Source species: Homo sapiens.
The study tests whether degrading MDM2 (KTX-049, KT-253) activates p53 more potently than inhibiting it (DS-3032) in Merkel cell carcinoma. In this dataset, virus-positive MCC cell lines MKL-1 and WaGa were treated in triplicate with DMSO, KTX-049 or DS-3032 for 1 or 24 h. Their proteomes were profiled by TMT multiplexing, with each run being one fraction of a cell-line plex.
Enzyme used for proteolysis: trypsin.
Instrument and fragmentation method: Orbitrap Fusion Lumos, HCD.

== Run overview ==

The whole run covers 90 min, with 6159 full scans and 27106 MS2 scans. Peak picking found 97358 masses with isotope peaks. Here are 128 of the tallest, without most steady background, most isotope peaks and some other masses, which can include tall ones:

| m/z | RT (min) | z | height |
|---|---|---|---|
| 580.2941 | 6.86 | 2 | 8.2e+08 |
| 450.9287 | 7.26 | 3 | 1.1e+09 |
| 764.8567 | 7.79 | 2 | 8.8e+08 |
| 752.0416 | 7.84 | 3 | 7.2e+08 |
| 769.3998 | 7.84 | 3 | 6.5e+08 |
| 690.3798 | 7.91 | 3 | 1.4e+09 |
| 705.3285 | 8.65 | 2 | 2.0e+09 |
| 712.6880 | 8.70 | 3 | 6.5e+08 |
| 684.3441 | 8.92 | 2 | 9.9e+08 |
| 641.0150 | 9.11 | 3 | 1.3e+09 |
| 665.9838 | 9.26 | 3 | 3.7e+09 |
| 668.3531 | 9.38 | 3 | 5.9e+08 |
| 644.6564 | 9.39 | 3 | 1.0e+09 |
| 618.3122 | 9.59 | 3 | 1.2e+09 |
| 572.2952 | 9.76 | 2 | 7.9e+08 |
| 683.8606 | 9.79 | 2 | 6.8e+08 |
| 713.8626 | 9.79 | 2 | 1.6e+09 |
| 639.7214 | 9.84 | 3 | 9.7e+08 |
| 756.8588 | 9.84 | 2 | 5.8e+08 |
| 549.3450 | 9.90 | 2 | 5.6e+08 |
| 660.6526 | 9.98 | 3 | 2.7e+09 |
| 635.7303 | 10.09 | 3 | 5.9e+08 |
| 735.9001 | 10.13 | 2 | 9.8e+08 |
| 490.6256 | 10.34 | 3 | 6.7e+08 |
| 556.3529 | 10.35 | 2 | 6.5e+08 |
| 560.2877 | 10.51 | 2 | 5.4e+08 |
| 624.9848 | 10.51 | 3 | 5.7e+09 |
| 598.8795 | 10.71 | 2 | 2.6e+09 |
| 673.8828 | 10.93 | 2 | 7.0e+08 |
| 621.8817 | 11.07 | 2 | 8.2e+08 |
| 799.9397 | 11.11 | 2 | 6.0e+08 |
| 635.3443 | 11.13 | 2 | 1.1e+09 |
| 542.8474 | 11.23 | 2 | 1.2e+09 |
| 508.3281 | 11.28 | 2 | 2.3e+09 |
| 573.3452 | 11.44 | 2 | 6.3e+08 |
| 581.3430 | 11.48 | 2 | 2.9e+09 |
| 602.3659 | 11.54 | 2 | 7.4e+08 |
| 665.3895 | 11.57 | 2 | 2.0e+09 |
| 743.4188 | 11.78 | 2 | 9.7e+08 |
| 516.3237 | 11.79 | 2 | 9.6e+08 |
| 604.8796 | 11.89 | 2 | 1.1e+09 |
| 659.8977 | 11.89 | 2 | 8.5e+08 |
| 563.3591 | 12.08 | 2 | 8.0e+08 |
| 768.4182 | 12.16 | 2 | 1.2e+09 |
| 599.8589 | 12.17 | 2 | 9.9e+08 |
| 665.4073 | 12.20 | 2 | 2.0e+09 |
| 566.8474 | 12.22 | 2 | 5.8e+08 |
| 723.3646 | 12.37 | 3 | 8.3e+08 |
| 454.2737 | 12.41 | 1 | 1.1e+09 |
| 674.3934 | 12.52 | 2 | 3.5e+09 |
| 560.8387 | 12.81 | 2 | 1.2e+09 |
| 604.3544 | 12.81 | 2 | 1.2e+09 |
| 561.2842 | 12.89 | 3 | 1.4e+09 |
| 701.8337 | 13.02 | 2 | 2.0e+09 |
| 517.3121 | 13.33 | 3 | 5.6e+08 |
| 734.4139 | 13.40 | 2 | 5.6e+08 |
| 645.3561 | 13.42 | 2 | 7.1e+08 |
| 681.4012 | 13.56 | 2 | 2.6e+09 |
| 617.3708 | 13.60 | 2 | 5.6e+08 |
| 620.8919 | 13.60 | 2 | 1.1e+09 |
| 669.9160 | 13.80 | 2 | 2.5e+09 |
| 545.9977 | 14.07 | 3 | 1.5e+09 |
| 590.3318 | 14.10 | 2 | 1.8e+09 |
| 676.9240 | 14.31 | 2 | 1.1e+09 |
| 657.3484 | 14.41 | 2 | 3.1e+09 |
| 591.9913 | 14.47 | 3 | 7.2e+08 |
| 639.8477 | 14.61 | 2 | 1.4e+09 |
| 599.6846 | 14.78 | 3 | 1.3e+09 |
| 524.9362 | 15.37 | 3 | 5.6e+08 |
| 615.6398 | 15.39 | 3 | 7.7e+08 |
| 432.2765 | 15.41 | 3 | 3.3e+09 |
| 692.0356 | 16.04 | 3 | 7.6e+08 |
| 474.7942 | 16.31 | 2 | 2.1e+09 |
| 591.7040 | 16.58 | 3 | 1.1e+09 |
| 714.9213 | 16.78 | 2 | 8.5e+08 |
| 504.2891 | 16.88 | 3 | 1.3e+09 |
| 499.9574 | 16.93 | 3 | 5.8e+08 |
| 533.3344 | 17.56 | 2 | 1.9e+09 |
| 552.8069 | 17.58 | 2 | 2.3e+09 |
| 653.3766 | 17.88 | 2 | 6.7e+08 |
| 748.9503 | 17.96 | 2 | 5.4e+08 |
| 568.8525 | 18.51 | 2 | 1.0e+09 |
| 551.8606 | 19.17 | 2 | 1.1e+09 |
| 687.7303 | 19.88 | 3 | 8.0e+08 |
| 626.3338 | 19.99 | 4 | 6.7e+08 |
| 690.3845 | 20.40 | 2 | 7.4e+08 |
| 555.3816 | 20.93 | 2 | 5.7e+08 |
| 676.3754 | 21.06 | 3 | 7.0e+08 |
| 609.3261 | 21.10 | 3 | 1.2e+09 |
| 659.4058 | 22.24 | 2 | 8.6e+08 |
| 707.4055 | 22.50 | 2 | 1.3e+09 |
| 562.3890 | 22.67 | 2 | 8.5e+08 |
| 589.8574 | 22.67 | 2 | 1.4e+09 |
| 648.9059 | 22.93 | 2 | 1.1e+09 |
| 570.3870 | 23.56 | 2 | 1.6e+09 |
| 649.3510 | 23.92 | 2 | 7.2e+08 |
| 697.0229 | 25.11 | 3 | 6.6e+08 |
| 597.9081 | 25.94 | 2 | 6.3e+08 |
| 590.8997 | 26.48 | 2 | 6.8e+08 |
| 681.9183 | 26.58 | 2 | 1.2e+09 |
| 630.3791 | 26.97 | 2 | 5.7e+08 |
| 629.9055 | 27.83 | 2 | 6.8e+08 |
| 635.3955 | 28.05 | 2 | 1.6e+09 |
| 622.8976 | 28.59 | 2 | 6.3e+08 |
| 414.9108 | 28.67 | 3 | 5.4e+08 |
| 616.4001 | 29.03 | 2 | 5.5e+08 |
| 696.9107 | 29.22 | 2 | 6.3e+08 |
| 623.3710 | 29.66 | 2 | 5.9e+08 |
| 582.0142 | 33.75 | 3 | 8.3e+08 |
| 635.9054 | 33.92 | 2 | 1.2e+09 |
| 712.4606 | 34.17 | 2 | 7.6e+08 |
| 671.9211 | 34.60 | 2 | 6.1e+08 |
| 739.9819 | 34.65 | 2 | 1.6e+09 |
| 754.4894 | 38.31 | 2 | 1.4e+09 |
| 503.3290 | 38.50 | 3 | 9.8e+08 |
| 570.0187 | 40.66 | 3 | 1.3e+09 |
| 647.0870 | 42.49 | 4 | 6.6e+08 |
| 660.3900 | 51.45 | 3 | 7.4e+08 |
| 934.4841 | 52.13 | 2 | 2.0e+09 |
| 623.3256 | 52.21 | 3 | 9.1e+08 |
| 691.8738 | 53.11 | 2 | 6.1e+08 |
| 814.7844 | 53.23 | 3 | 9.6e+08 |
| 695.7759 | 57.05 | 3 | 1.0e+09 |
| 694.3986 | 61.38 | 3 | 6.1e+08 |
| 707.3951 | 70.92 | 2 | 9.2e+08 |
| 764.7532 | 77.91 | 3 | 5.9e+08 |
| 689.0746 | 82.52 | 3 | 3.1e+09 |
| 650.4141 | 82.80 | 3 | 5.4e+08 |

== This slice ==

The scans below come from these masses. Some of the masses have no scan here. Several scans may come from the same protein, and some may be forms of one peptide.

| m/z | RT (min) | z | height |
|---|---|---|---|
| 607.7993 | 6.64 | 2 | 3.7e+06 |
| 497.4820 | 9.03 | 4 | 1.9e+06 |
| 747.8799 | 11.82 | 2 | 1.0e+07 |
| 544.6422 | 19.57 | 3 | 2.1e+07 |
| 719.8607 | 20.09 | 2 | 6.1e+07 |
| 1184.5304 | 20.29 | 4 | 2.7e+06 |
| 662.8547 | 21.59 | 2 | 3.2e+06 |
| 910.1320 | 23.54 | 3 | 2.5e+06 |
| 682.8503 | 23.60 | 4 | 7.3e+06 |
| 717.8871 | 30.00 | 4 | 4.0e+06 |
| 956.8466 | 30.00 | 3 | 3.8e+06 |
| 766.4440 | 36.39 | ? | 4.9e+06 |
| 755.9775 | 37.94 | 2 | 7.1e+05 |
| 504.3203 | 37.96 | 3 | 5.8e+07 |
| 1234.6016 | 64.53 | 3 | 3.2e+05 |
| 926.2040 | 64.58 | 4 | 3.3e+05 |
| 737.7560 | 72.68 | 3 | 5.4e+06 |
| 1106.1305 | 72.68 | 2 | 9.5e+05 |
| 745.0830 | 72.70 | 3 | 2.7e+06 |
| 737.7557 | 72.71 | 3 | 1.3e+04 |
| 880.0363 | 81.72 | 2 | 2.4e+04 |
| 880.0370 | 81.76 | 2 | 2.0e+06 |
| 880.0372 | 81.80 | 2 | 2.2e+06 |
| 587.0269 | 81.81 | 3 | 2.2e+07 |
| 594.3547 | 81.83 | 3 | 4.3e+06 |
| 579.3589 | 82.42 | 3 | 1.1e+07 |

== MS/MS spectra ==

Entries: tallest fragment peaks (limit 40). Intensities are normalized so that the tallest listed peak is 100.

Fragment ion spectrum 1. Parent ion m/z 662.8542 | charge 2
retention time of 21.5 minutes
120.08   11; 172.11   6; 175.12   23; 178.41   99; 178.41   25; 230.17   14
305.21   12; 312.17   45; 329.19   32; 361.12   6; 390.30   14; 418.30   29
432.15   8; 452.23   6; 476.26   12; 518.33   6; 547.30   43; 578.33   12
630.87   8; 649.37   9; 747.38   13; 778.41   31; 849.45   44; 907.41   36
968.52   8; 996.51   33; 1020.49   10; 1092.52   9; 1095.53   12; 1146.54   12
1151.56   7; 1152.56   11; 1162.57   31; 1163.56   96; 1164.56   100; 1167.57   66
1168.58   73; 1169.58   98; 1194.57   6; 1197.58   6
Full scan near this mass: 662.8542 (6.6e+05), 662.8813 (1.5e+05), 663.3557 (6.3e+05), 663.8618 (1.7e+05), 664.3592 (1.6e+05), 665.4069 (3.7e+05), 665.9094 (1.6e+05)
Candidate peptides:
1. [+304.2071]-IC[+57.0215]AEAFPGR, very strong, 99%
Protein: Zinc finger protein 335 (ZNF335, Q9H4Z2)
Fragment assignments:
175.12 y1
329.19 y3
476.26 y4
547.30 y5
747.38 y7
907.41 y8
418.30 b1
578.33 b2
649.37 b3
778.41 b4
849.45 b5
996.51 b6
312.17 y3-NH3
390.30 a1
968.52 a6
361.12 internal-C[+57.0215]AE
432.15 internal-C[+57.0215]AEA
120.08 imm F
305.21 tag ion

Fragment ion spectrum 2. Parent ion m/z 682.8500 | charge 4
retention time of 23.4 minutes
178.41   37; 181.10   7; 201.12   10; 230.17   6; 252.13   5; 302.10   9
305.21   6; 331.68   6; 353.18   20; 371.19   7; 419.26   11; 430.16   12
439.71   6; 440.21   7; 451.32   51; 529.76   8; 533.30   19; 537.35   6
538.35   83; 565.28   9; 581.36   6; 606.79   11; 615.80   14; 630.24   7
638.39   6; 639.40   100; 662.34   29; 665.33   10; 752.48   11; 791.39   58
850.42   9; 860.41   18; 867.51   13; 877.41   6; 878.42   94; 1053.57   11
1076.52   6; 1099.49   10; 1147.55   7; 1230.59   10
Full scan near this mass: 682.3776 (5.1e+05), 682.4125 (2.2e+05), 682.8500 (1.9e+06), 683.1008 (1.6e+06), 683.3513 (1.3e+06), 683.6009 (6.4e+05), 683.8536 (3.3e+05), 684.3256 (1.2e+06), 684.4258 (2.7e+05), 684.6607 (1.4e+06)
Candidate peptides:
1. [+304.2071]-NNEESPTATVAEQGEDITSK[+304.2071], very strong, 99%
Protein: Peptidyl-prolyl cis-trans isomerase FKBP5 (FKBP5, Q13451)
Fragment assignments:
451.32 y1
538.35 y2
639.40 y3
752.48 y4
867.51 y5
1053.57 y7
419.26 b1
533.30 b2
662.34 b3
791.39 b4
878.42 b5
1076.52 b7
1147.55 b8
860.41 b5-H2O
1230.59 b9-H2O
850.42 a5
201.12 internal-TV
302.10 internal-GED
371.19 internal-PTAT
430.16 internal-QGED
305.21 tag ion

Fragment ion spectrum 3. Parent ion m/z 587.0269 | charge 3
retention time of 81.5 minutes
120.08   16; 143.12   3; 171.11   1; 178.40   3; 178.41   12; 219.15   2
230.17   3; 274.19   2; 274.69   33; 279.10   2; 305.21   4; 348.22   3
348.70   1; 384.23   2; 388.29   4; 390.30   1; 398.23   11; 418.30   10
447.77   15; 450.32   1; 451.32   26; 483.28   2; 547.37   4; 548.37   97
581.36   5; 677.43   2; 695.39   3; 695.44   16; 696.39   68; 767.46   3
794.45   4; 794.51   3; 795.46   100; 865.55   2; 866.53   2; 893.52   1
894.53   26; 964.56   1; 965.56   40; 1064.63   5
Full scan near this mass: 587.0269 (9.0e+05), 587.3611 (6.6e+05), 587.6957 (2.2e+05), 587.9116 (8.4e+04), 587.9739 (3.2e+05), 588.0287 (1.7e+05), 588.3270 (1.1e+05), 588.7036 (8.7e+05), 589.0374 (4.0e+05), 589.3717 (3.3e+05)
Candidate peptides:
1. [+304.2071]-LYDVVAVFPK[+304.2071], very strong, 99%
Protein: Ribonuclease P protein subunit p30 (RPP30, P78346)
Fragment assignments:
451.32 y1
548.37 y2
274.69 y2++
695.44 y3
348.22 y3++
794.51 y4
865.55 y5
418.30 b1
581.36 b2
696.39 b3
795.46 b4
894.53 b5
965.56 b6
1064.63 b7
677.43 y3-H2O
390.30 a1
767.46 a4
866.53 a5
143.12 internal-VA-CO
171.11 internal-VA
279.10 internal-YD
120.08 imm F
305.21 tag ion

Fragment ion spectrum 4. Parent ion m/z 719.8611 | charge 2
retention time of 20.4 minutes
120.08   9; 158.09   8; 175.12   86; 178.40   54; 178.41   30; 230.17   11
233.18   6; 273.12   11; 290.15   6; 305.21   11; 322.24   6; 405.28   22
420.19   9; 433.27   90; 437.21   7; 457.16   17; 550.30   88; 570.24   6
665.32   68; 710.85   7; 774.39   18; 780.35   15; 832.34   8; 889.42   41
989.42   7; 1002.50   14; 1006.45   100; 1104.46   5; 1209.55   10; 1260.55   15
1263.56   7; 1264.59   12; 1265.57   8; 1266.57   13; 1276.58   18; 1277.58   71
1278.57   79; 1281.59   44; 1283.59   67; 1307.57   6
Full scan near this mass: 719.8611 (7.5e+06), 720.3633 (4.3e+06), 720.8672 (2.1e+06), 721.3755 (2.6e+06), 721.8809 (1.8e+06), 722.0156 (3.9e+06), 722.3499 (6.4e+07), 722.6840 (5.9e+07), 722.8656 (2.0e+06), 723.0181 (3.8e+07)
Candidate peptides:
1. [+304.2071]-QPEDDLFDR, very strong, 99%
Protein: DNA topoisomerase 1 (TOP1, P11387)
Fragment assignments:
175.12 y1
290.15 y2
437.21 y3
550.30 y4
665.32 y5
780.35 y6
1006.45 y8
433.27 b1
774.39 b4
889.42 b5
1002.50 b6
158.09 y1-NH3
273.12 y2-NH3
420.19 y3-NH3
989.42 y8-NH3
405.28 a1
710.85 prec-H2O++
457.16 internal-PEDD
570.24 internal-PEDDL
120.08 imm F
305.21 tag ion

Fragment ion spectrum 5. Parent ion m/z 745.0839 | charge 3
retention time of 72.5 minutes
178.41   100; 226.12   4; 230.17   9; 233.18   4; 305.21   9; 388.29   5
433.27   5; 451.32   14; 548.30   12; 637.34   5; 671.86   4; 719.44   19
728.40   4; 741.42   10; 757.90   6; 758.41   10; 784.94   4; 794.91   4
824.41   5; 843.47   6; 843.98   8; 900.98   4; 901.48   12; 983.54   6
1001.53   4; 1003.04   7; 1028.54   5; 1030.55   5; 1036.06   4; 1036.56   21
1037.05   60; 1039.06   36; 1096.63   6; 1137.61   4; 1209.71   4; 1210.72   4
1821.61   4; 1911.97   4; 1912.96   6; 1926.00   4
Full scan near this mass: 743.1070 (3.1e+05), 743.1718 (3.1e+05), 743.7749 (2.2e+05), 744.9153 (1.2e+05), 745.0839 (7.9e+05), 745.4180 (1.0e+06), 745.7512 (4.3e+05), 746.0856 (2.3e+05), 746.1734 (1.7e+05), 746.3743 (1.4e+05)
Candidate peptides:
1. [+304.2071]-QDFETVLLLEPGNK[+304.2071] and a sodium ion in place of a proton (+21.982 Da), position not fixed by the fragments, strong, 90%
Protein: RNA polymerase II-associated protein 3 (RPAP3, Q9H6T3)
Fragment assignments:
451.32 y1
719.44 y4
983.54 y6
1096.63 y7
1209.71 y8
843.47 y12++
433.27 b1
548.30 b2
824.41 b4
1137.61 b7
305.21 tag ion
843.98 y12++ isotope
1210.72 y8 isotope

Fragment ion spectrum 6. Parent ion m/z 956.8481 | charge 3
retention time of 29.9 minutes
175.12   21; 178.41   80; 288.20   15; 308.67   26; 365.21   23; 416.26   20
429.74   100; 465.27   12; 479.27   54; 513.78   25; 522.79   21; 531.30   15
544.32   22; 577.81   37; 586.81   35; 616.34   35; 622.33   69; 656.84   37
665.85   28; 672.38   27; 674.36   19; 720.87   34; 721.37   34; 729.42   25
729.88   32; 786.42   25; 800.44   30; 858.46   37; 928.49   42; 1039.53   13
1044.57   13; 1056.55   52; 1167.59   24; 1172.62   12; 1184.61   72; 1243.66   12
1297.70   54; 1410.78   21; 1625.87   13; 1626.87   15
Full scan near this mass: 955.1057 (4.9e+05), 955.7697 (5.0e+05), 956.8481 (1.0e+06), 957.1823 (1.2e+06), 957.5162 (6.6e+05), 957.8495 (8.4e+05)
Candidate peptides:
1. [+304.2071]-SSHLEVSQASQLLQQQQQQQLR, very strong, 99%
Protein: Nuclear receptor corepressor 1 (NCOR1, O75376)
Fragment assignments:
175.12 y1
288.20 y2
416.26 y3
544.32 y4
672.38 y5
800.44 y6
928.49 y7
1056.55 y8
1184.61 y9
1297.70 y10
1410.78 y11
1625.87 y13
616.34 b3
308.67 b3++
729.42 b4
365.21 b4++
858.46 b5
429.74 b5++
1044.57 b7
522.79 b7++
1172.62 b8
586.81 b8++
1243.66 b9
622.33 b9++
665.85 b10++
729.88 b11++
786.42 b12++
1039.53 y8-NH3
1167.59 y9-NH3
513.78 b7-H2O++
577.81 b8-H2O++
656.84 b10-H2O++
720.87 b11-H2O++
721.37 b11-H2O++ isotope
1626.87 y13 isotope

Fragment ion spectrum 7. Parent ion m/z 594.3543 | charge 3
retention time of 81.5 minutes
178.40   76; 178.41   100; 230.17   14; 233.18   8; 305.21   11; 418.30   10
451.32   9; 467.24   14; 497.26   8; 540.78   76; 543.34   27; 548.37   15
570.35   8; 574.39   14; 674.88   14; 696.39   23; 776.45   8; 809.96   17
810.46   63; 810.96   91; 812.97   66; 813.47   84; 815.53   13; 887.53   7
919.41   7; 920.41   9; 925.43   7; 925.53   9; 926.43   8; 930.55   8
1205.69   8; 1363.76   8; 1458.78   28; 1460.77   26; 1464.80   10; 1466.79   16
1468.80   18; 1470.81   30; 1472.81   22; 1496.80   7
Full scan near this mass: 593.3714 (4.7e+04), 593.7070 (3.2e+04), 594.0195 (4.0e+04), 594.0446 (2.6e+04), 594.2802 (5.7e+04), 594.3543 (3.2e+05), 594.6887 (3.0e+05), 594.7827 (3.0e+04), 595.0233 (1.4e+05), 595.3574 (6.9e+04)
Candidate peptides: unknown

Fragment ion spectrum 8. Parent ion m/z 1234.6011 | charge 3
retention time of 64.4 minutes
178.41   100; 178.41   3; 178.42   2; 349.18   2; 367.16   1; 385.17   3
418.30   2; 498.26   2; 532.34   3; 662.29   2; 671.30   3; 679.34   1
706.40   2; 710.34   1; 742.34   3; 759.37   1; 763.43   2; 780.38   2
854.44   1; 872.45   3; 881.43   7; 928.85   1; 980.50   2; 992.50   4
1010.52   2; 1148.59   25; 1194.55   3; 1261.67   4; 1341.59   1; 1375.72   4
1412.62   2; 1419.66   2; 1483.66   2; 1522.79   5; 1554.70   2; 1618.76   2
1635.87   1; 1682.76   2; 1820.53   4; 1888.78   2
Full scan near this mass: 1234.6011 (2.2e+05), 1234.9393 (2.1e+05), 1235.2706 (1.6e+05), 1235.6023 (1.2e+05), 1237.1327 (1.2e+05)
Candidate peptides:
1. [+304.2071]-LNSSGGGDSDM[+15.9949]AAAQPGTEIFNLPAVTTSGSVSSR, very strong, 99%
Protein: Nuclear receptor corepressor 1 (NCOR1, O75376)
Fragment assignments:
349.18 y3
679.34 y7
780.38 y8
881.43 y9
980.50 y10
1148.59 y12
1261.67 y13
1375.72 y14
1522.79 y15
1635.87 y16
1010.52 y20++
418.30 b1
532.34 b2
706.40 b4
763.43 b5
992.50 b8
1194.55 b10
1341.59 b11
1412.62 b12
1483.66 b13
1554.70 b14
1682.76 b15
1419.66 b13-CH4SO
1618.76 b15-CH4SO
385.17 internal-PGTE
498.26 internal-PGTEI

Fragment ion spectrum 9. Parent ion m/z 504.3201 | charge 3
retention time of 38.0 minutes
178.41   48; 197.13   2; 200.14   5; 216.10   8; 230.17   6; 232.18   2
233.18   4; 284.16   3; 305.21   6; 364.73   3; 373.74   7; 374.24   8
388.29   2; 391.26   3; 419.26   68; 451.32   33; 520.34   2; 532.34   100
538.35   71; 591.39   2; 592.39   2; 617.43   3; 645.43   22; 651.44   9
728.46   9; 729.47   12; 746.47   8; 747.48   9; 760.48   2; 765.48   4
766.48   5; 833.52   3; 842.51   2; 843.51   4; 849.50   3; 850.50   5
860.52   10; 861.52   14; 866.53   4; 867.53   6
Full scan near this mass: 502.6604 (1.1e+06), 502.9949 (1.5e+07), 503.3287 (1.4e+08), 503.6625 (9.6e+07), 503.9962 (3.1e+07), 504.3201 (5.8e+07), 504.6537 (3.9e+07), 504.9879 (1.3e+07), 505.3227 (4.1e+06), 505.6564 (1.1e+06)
Candidate peptides:
1. [+304.2071]-NIITNLSK[+304.2071], very strong, 99%
Protein: DNA topoisomerase 1 (TOP1, P11387)
Fragment assignments:
451.32 y1
538.35 y2
651.44 y3
765.48 y4
866.53 y5
419.26 b1
532.34 b2
645.43 b3
746.47 b4
860.52 b5
520.34 y2-H2O
374.24 y4-H2O++
849.50 y5-NH3
728.46 b4-H2O
842.51 b5-H2O
391.26 a1
617.43 a3
216.10 internal-TN
305.21 tag ion

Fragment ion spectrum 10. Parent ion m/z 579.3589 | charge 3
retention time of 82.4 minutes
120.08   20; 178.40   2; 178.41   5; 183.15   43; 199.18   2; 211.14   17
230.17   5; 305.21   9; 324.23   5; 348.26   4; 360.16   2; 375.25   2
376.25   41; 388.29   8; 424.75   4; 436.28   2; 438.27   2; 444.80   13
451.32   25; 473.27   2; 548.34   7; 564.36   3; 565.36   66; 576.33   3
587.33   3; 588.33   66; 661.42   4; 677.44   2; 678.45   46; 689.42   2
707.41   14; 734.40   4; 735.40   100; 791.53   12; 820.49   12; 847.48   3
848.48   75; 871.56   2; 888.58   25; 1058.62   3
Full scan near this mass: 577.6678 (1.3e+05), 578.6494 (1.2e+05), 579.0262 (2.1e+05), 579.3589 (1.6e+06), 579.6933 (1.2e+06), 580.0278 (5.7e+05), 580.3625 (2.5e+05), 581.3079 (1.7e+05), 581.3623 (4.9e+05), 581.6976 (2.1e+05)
Candidate peptides:
1. [+304.2071]-APDFLPLLNK[+304.2071], very strong, 99%
Protein: Protein XRP2 (RP2, O75695)
Fragment assignments:
451.32 y1
565.36 y2
678.45 y3
791.53 y4
888.58 y5
444.80 y5++
376.25 b1
588.33 b3
735.40 b4
848.48 b5
1058.62 b7
548.34 y2-NH3
661.42 y3-NH3
871.56 y5-NH3
436.28 y5-NH3++
348.26 a1
707.41 a4
820.49 a5
183.15 internal-LP-CO
211.14 internal-LP
324.23 internal-LPL
360.16 internal-PDF
438.27 internal-PLLN
120.08 imm F
305.21 tag ion

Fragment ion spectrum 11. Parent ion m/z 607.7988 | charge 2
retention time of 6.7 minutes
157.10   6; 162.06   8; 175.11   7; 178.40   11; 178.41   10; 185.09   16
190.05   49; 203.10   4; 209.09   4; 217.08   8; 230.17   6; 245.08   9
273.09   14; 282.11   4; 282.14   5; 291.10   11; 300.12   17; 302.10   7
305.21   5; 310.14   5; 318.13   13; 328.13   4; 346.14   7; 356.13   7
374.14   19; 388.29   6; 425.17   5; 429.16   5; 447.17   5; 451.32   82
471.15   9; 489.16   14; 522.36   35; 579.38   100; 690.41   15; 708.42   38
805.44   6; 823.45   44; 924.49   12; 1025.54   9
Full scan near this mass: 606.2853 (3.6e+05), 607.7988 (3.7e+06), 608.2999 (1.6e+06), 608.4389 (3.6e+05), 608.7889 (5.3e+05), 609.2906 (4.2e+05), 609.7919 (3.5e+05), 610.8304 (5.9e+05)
Candidate peptides:
1. [+42.0106]-M[+15.9949]TTDEGAK[+304.2071], very strong, 99%
Protein: Peptidyl-prolyl cis-trans isomerase FKBP5 (FKBP5, Q13451)
Fragment assignments:
451.32 y1
522.36 y2
579.38 y3
708.42 y4
823.45 y5
924.49 y6
1025.54 y7
190.05 b1
291.10 b2
690.41 y4-H2O
805.44 y5-H2O
273.09 b2-H2O
374.14 b3-H2O
489.16 b4-H2O
162.06 a1
175.11 internal-TT-CO
185.09 internal-TT-H2O
203.10 internal-TT
217.08 internal-TD
245.08 internal-DE
300.12 internal-TTD-H2O
302.10 internal-DEG
318.13 internal-TTD
447.17 internal-TTDE
305.21 tag ion

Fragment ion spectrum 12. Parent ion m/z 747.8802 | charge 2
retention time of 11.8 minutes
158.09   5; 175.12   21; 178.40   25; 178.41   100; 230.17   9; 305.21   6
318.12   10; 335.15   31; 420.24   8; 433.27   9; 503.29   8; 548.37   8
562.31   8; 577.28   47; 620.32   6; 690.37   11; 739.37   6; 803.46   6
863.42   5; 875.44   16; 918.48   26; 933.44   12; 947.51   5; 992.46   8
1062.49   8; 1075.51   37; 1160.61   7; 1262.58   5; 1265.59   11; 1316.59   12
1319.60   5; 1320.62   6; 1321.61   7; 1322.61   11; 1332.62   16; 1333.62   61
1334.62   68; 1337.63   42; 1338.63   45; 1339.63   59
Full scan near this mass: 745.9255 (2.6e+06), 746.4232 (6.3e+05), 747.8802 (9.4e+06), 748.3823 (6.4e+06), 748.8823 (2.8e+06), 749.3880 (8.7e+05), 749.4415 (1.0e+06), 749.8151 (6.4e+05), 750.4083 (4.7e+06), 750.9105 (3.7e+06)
Candidate peptides:
1. [+304.2071]-QEQIDLEC[+57.0215]R, very strong, 99%
Protein: Nuclear receptor corepressor 1 (NCOR1, O75376)
Fragment assignments:
175.12 y1
335.15 y2
577.28 y4
933.44 y7
1062.49 y8
433.27 b1
562.31 b2
690.37 b3
803.46 b4
918.48 b5
1160.61 b7
158.09 y1-NH3
318.12 y2-NH3
739.37 prec-NH3++
305.21 tag ion

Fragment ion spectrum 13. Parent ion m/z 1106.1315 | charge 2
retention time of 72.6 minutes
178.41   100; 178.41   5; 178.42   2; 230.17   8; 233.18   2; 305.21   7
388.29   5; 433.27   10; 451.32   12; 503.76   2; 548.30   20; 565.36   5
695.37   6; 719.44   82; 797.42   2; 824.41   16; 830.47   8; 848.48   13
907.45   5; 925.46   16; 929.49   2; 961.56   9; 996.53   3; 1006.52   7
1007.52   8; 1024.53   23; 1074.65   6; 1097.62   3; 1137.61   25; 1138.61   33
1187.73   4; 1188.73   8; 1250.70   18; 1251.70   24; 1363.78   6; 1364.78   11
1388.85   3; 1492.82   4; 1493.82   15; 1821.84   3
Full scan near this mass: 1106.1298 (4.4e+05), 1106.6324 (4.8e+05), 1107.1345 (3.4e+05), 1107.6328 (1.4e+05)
Against scan 5, this peptide measures about 21.98 Da lighter. Recurring here: that scan's b1, b2, b4, b7, y1 and y4. Shifted by that mass: that scan's y6 to 961.56, y7 to 1074.65, y8 to 1187.73.
Candidate peptides:
1. [+304.2071]-QDFETVLLLEPGNK[+304.2071], very strong, 99%
Protein: RNA polymerase II-associated protein 3 (RPAP3, Q9H6T3)
Fragment assignments:
451.32 y1
565.36 y2
719.44 y4
848.48 y5
961.56 y6
1074.65 y7
1187.73 y8
433.27 b1
548.30 b2
695.37 b3
824.41 b4
925.46 b5
1024.53 b6
1137.61 b7
1250.70 b8
1363.78 b9
1492.82 b10
830.47 y5-H2O
907.45 b5-H2O
1006.52 b6-H2O
996.53 a6
1097.62 prec-NH3++
305.21 tag ion
1007.52 b6-H2O isotope
1138.61 b7 isotope
1251.70 b8 isotope

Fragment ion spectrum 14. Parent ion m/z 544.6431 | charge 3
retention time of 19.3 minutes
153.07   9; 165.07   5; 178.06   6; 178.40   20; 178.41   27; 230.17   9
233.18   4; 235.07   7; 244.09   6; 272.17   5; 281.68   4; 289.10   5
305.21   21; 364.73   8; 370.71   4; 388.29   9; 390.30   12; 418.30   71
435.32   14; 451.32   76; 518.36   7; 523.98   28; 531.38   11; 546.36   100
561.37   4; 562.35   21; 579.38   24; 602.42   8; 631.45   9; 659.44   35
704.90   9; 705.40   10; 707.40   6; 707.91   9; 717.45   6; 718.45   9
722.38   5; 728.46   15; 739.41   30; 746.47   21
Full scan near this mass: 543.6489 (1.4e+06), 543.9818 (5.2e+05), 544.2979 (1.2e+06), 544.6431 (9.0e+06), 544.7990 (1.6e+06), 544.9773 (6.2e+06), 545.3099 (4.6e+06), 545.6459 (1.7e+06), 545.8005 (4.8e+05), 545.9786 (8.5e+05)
Candidate peptides:
1. [+304.2071]-LQISM[+15.9949]C[+57.0215]QK[+304.2071], very strong, 99%
Protein: Peptidyl-prolyl cis-trans isomerase FKBP5 (FKBP5, Q13451)
Fragment assignments:
451.32 y1
579.38 y2
739.41 y3
418.30 b1
546.36 b2
659.44 b3
746.47 b4
561.37 y2-H2O
562.35 y2-NH3
281.68 y2-NH3++
722.38 y3-NH3
728.46 b4-H2O
390.30 a1
518.36 a2
631.45 a3
235.07 internal-SM[+15.9949]
289.10 internal-C[+57.0215]Q
305.21 tag ion

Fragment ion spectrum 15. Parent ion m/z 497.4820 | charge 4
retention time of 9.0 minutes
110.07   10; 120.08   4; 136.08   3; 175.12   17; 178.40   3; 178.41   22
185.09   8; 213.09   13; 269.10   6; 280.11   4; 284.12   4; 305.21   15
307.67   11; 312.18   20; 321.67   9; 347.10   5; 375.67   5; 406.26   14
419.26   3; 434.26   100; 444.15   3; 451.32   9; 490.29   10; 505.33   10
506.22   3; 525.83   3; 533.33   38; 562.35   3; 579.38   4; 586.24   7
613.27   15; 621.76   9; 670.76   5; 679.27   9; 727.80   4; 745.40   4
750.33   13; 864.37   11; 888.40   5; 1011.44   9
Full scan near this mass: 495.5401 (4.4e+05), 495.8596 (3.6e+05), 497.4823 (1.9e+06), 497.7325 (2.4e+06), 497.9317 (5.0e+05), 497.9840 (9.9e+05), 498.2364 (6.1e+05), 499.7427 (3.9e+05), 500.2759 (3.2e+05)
Candidate peptides:
1. [+304.2071]-EVPDAC[+57.0215]FNHN[+0.9840]GEHR, strong, 90%
Protein: Thrombospondin-1 (THBS1, P07996)
Fragment assignments:
175.12 y1
312.18 y2
613.27 y5
750.33 y6
375.67 y6++
864.37 y7
1011.44 y8
506.22 y8++
586.24 y9++
621.76 y10++
679.27 y11++
727.80 y12++
434.26 b1
533.33 b2
745.40 b4
670.76 y11-NH3++
406.26 a1
505.33 a2
185.09 internal-PD-CO
213.09 internal-PD
284.12 internal-PDA
347.10 internal-DAC[+57.0215]
444.15 internal-PDAC[+57.0215]
110.07 imm H
120.08 imm F
305.21 tag ion

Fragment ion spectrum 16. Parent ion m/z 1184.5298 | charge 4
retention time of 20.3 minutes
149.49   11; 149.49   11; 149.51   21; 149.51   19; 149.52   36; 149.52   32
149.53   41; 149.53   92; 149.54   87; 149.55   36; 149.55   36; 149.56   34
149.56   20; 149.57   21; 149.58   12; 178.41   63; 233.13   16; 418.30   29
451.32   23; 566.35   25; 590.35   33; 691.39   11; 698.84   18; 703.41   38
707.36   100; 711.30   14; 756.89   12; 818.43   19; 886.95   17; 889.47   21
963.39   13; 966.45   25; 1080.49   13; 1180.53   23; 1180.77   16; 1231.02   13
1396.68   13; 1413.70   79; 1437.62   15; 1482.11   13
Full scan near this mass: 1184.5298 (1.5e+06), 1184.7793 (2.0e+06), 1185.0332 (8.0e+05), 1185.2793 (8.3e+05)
Candidate peptides:
1. [+304.2071]-IGDTC[+57.0215]DNNQDIDEDGHQNNLDNC[+57.0215]PYVPNANQADHDK[+304.2071] isolated at M+1, weak, 50%
2. [+304.2071]-IGDTC[+57.0215]DNNQDIDEDGHQNN[+0.9840]LDNC[+57.0215]PYVPNANQADHDK[+304.2071], very weak, 20%
3. [+304.2071]-IGDTC[+57.0215]DNNQDIDEDGHQN[+0.9840]NLDNC[+57.0215]PYVPNANQADHDK[+304.2071], very weak, 10%
Protein: Thrombospondin-1 (THBS1, P07996), if the peptide is right
Fragment assignments (first sequence):
451.32 y1
566.35 y2
703.41 y3
818.43 y4
889.47 y5
1413.70 y10
707.36 y10++
756.89 y11++
886.95 y13++
418.30 b1
590.35 b3
691.39 b4
966.45 b6
1080.49 b7
1437.62 b10
1396.68 y10-NH3
698.84 y10-NH3++

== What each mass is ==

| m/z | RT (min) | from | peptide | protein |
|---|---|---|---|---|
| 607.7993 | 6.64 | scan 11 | [+42.0106]-M[+15.9949]TTDEGAK[+304.2071] | FKBP5 |
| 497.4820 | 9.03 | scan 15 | [+304.2071]-EVPDAC[+57.0215]FNHN[+0.9840]GEHR | THBS1 |
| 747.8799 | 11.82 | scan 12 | [+304.2071]-QEQIDLEC[+57.0215]R | NCOR1 |
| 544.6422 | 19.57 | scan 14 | [+304.2071]-LQISM[+15.9949]C[+57.0215]QK[+304.2071] | FKBP5 |
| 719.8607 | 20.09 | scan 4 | [+304.2071]-QPEDDLFDR | TOP1 |
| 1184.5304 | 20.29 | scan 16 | [+304.2071]-IGDTC[+57.0215]DNNQDIDEDGHQNNLDNC[+57.0215]PYVPNANQADHDK[+304.2071] isolated at M+1 (uncertain) | THBS1, if the peptide is right |
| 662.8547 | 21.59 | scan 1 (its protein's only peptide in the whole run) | [+304.2071]-IC[+57.0215]AEAFPGR | ZNF335 (rests on one peptide) |
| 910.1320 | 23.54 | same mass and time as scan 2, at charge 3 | [+304.2071]-NNEESPTATVAEQGEDITSK[+304.2071] | FKBP5 |
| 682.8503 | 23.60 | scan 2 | [+304.2071]-NNEESPTATVAEQGEDITSK[+304.2071] | FKBP5 |
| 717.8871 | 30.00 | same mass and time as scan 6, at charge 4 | [+304.2071]-SSHLEVSQASQLLQQQQQQQLR | NCOR1 |
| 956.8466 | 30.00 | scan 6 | [+304.2071]-SSHLEVSQASQLLQQQQQQQLR | NCOR1 |
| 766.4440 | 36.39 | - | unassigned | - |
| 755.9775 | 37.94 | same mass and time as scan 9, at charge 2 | [+304.2071]-NIITNLSK[+304.2071] | TOP1 |
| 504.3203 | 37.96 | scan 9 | [+304.2071]-NIITNLSK[+304.2071] | TOP1 |
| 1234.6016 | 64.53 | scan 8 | [+304.2071]-LNSSGGGDSDM[+15.9949]AAAQPGTEIFNLPAVTTSGSVSSR | NCOR1 |
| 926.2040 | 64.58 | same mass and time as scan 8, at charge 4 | [+304.2071]-LNSSGGGDSDM[+15.9949]AAAQPGTEIFNLPAVTTSGSVSSR | NCOR1 |
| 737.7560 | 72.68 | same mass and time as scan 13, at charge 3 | [+304.2071]-QDFETVLLLEPGNK[+304.2071] | RPAP3 |
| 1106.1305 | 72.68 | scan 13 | [+304.2071]-QDFETVLLLEPGNK[+304.2071] | RPAP3 |
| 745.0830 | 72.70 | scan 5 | [+304.2071]-QDFETVLLLEPGNK[+304.2071] plus a sodium ion in place of a proton (+21.982 Da), site not determined | RPAP3 |
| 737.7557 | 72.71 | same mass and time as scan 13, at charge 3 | [+304.2071]-QDFETVLLLEPGNK[+304.2071] | RPAP3 |
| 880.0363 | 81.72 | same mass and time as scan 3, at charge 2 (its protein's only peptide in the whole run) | [+304.2071]-LYDVVAVFPK[+304.2071] | RPP30 (rests on one peptide) |
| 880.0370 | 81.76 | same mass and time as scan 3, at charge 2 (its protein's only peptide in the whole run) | [+304.2071]-LYDVVAVFPK[+304.2071] | RPP30 (rests on one peptide) |
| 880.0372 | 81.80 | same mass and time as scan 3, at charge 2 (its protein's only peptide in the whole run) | [+304.2071]-LYDVVAVFPK[+304.2071] | RPP30 (rests on one peptide) |
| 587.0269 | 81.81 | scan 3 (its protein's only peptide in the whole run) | [+304.2071]-LYDVVAVFPK[+304.2071] | RPP30 (rests on one peptide) |
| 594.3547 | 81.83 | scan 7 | unassigned | - |
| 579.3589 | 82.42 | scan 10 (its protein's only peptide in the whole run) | [+304.2071]-APDFLPLLNK[+304.2071] | RP2 (rests on one peptide) |

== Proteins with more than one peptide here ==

- Scans 2, 11 and 14: 3 peptides of Peptidyl-prolyl cis-trans isomerase FKBP5 (FKBP5, Q13451). These scans cover residues 1-28 and 389-396 of its 457 residues.
- Scans 4 and 9: 2 peptides of DNA topoisomerase 1 (TOP1, P11387). These scans cover residues 292-299 and 559-567 of its 765 residues.
- Scans 6, 8 and 12: 3 peptides of Nuclear receptor corepressor 1 (NCOR1, O75376). These scans cover residues 45-66, 980-988 and 2216-2250 of its 2440 residues.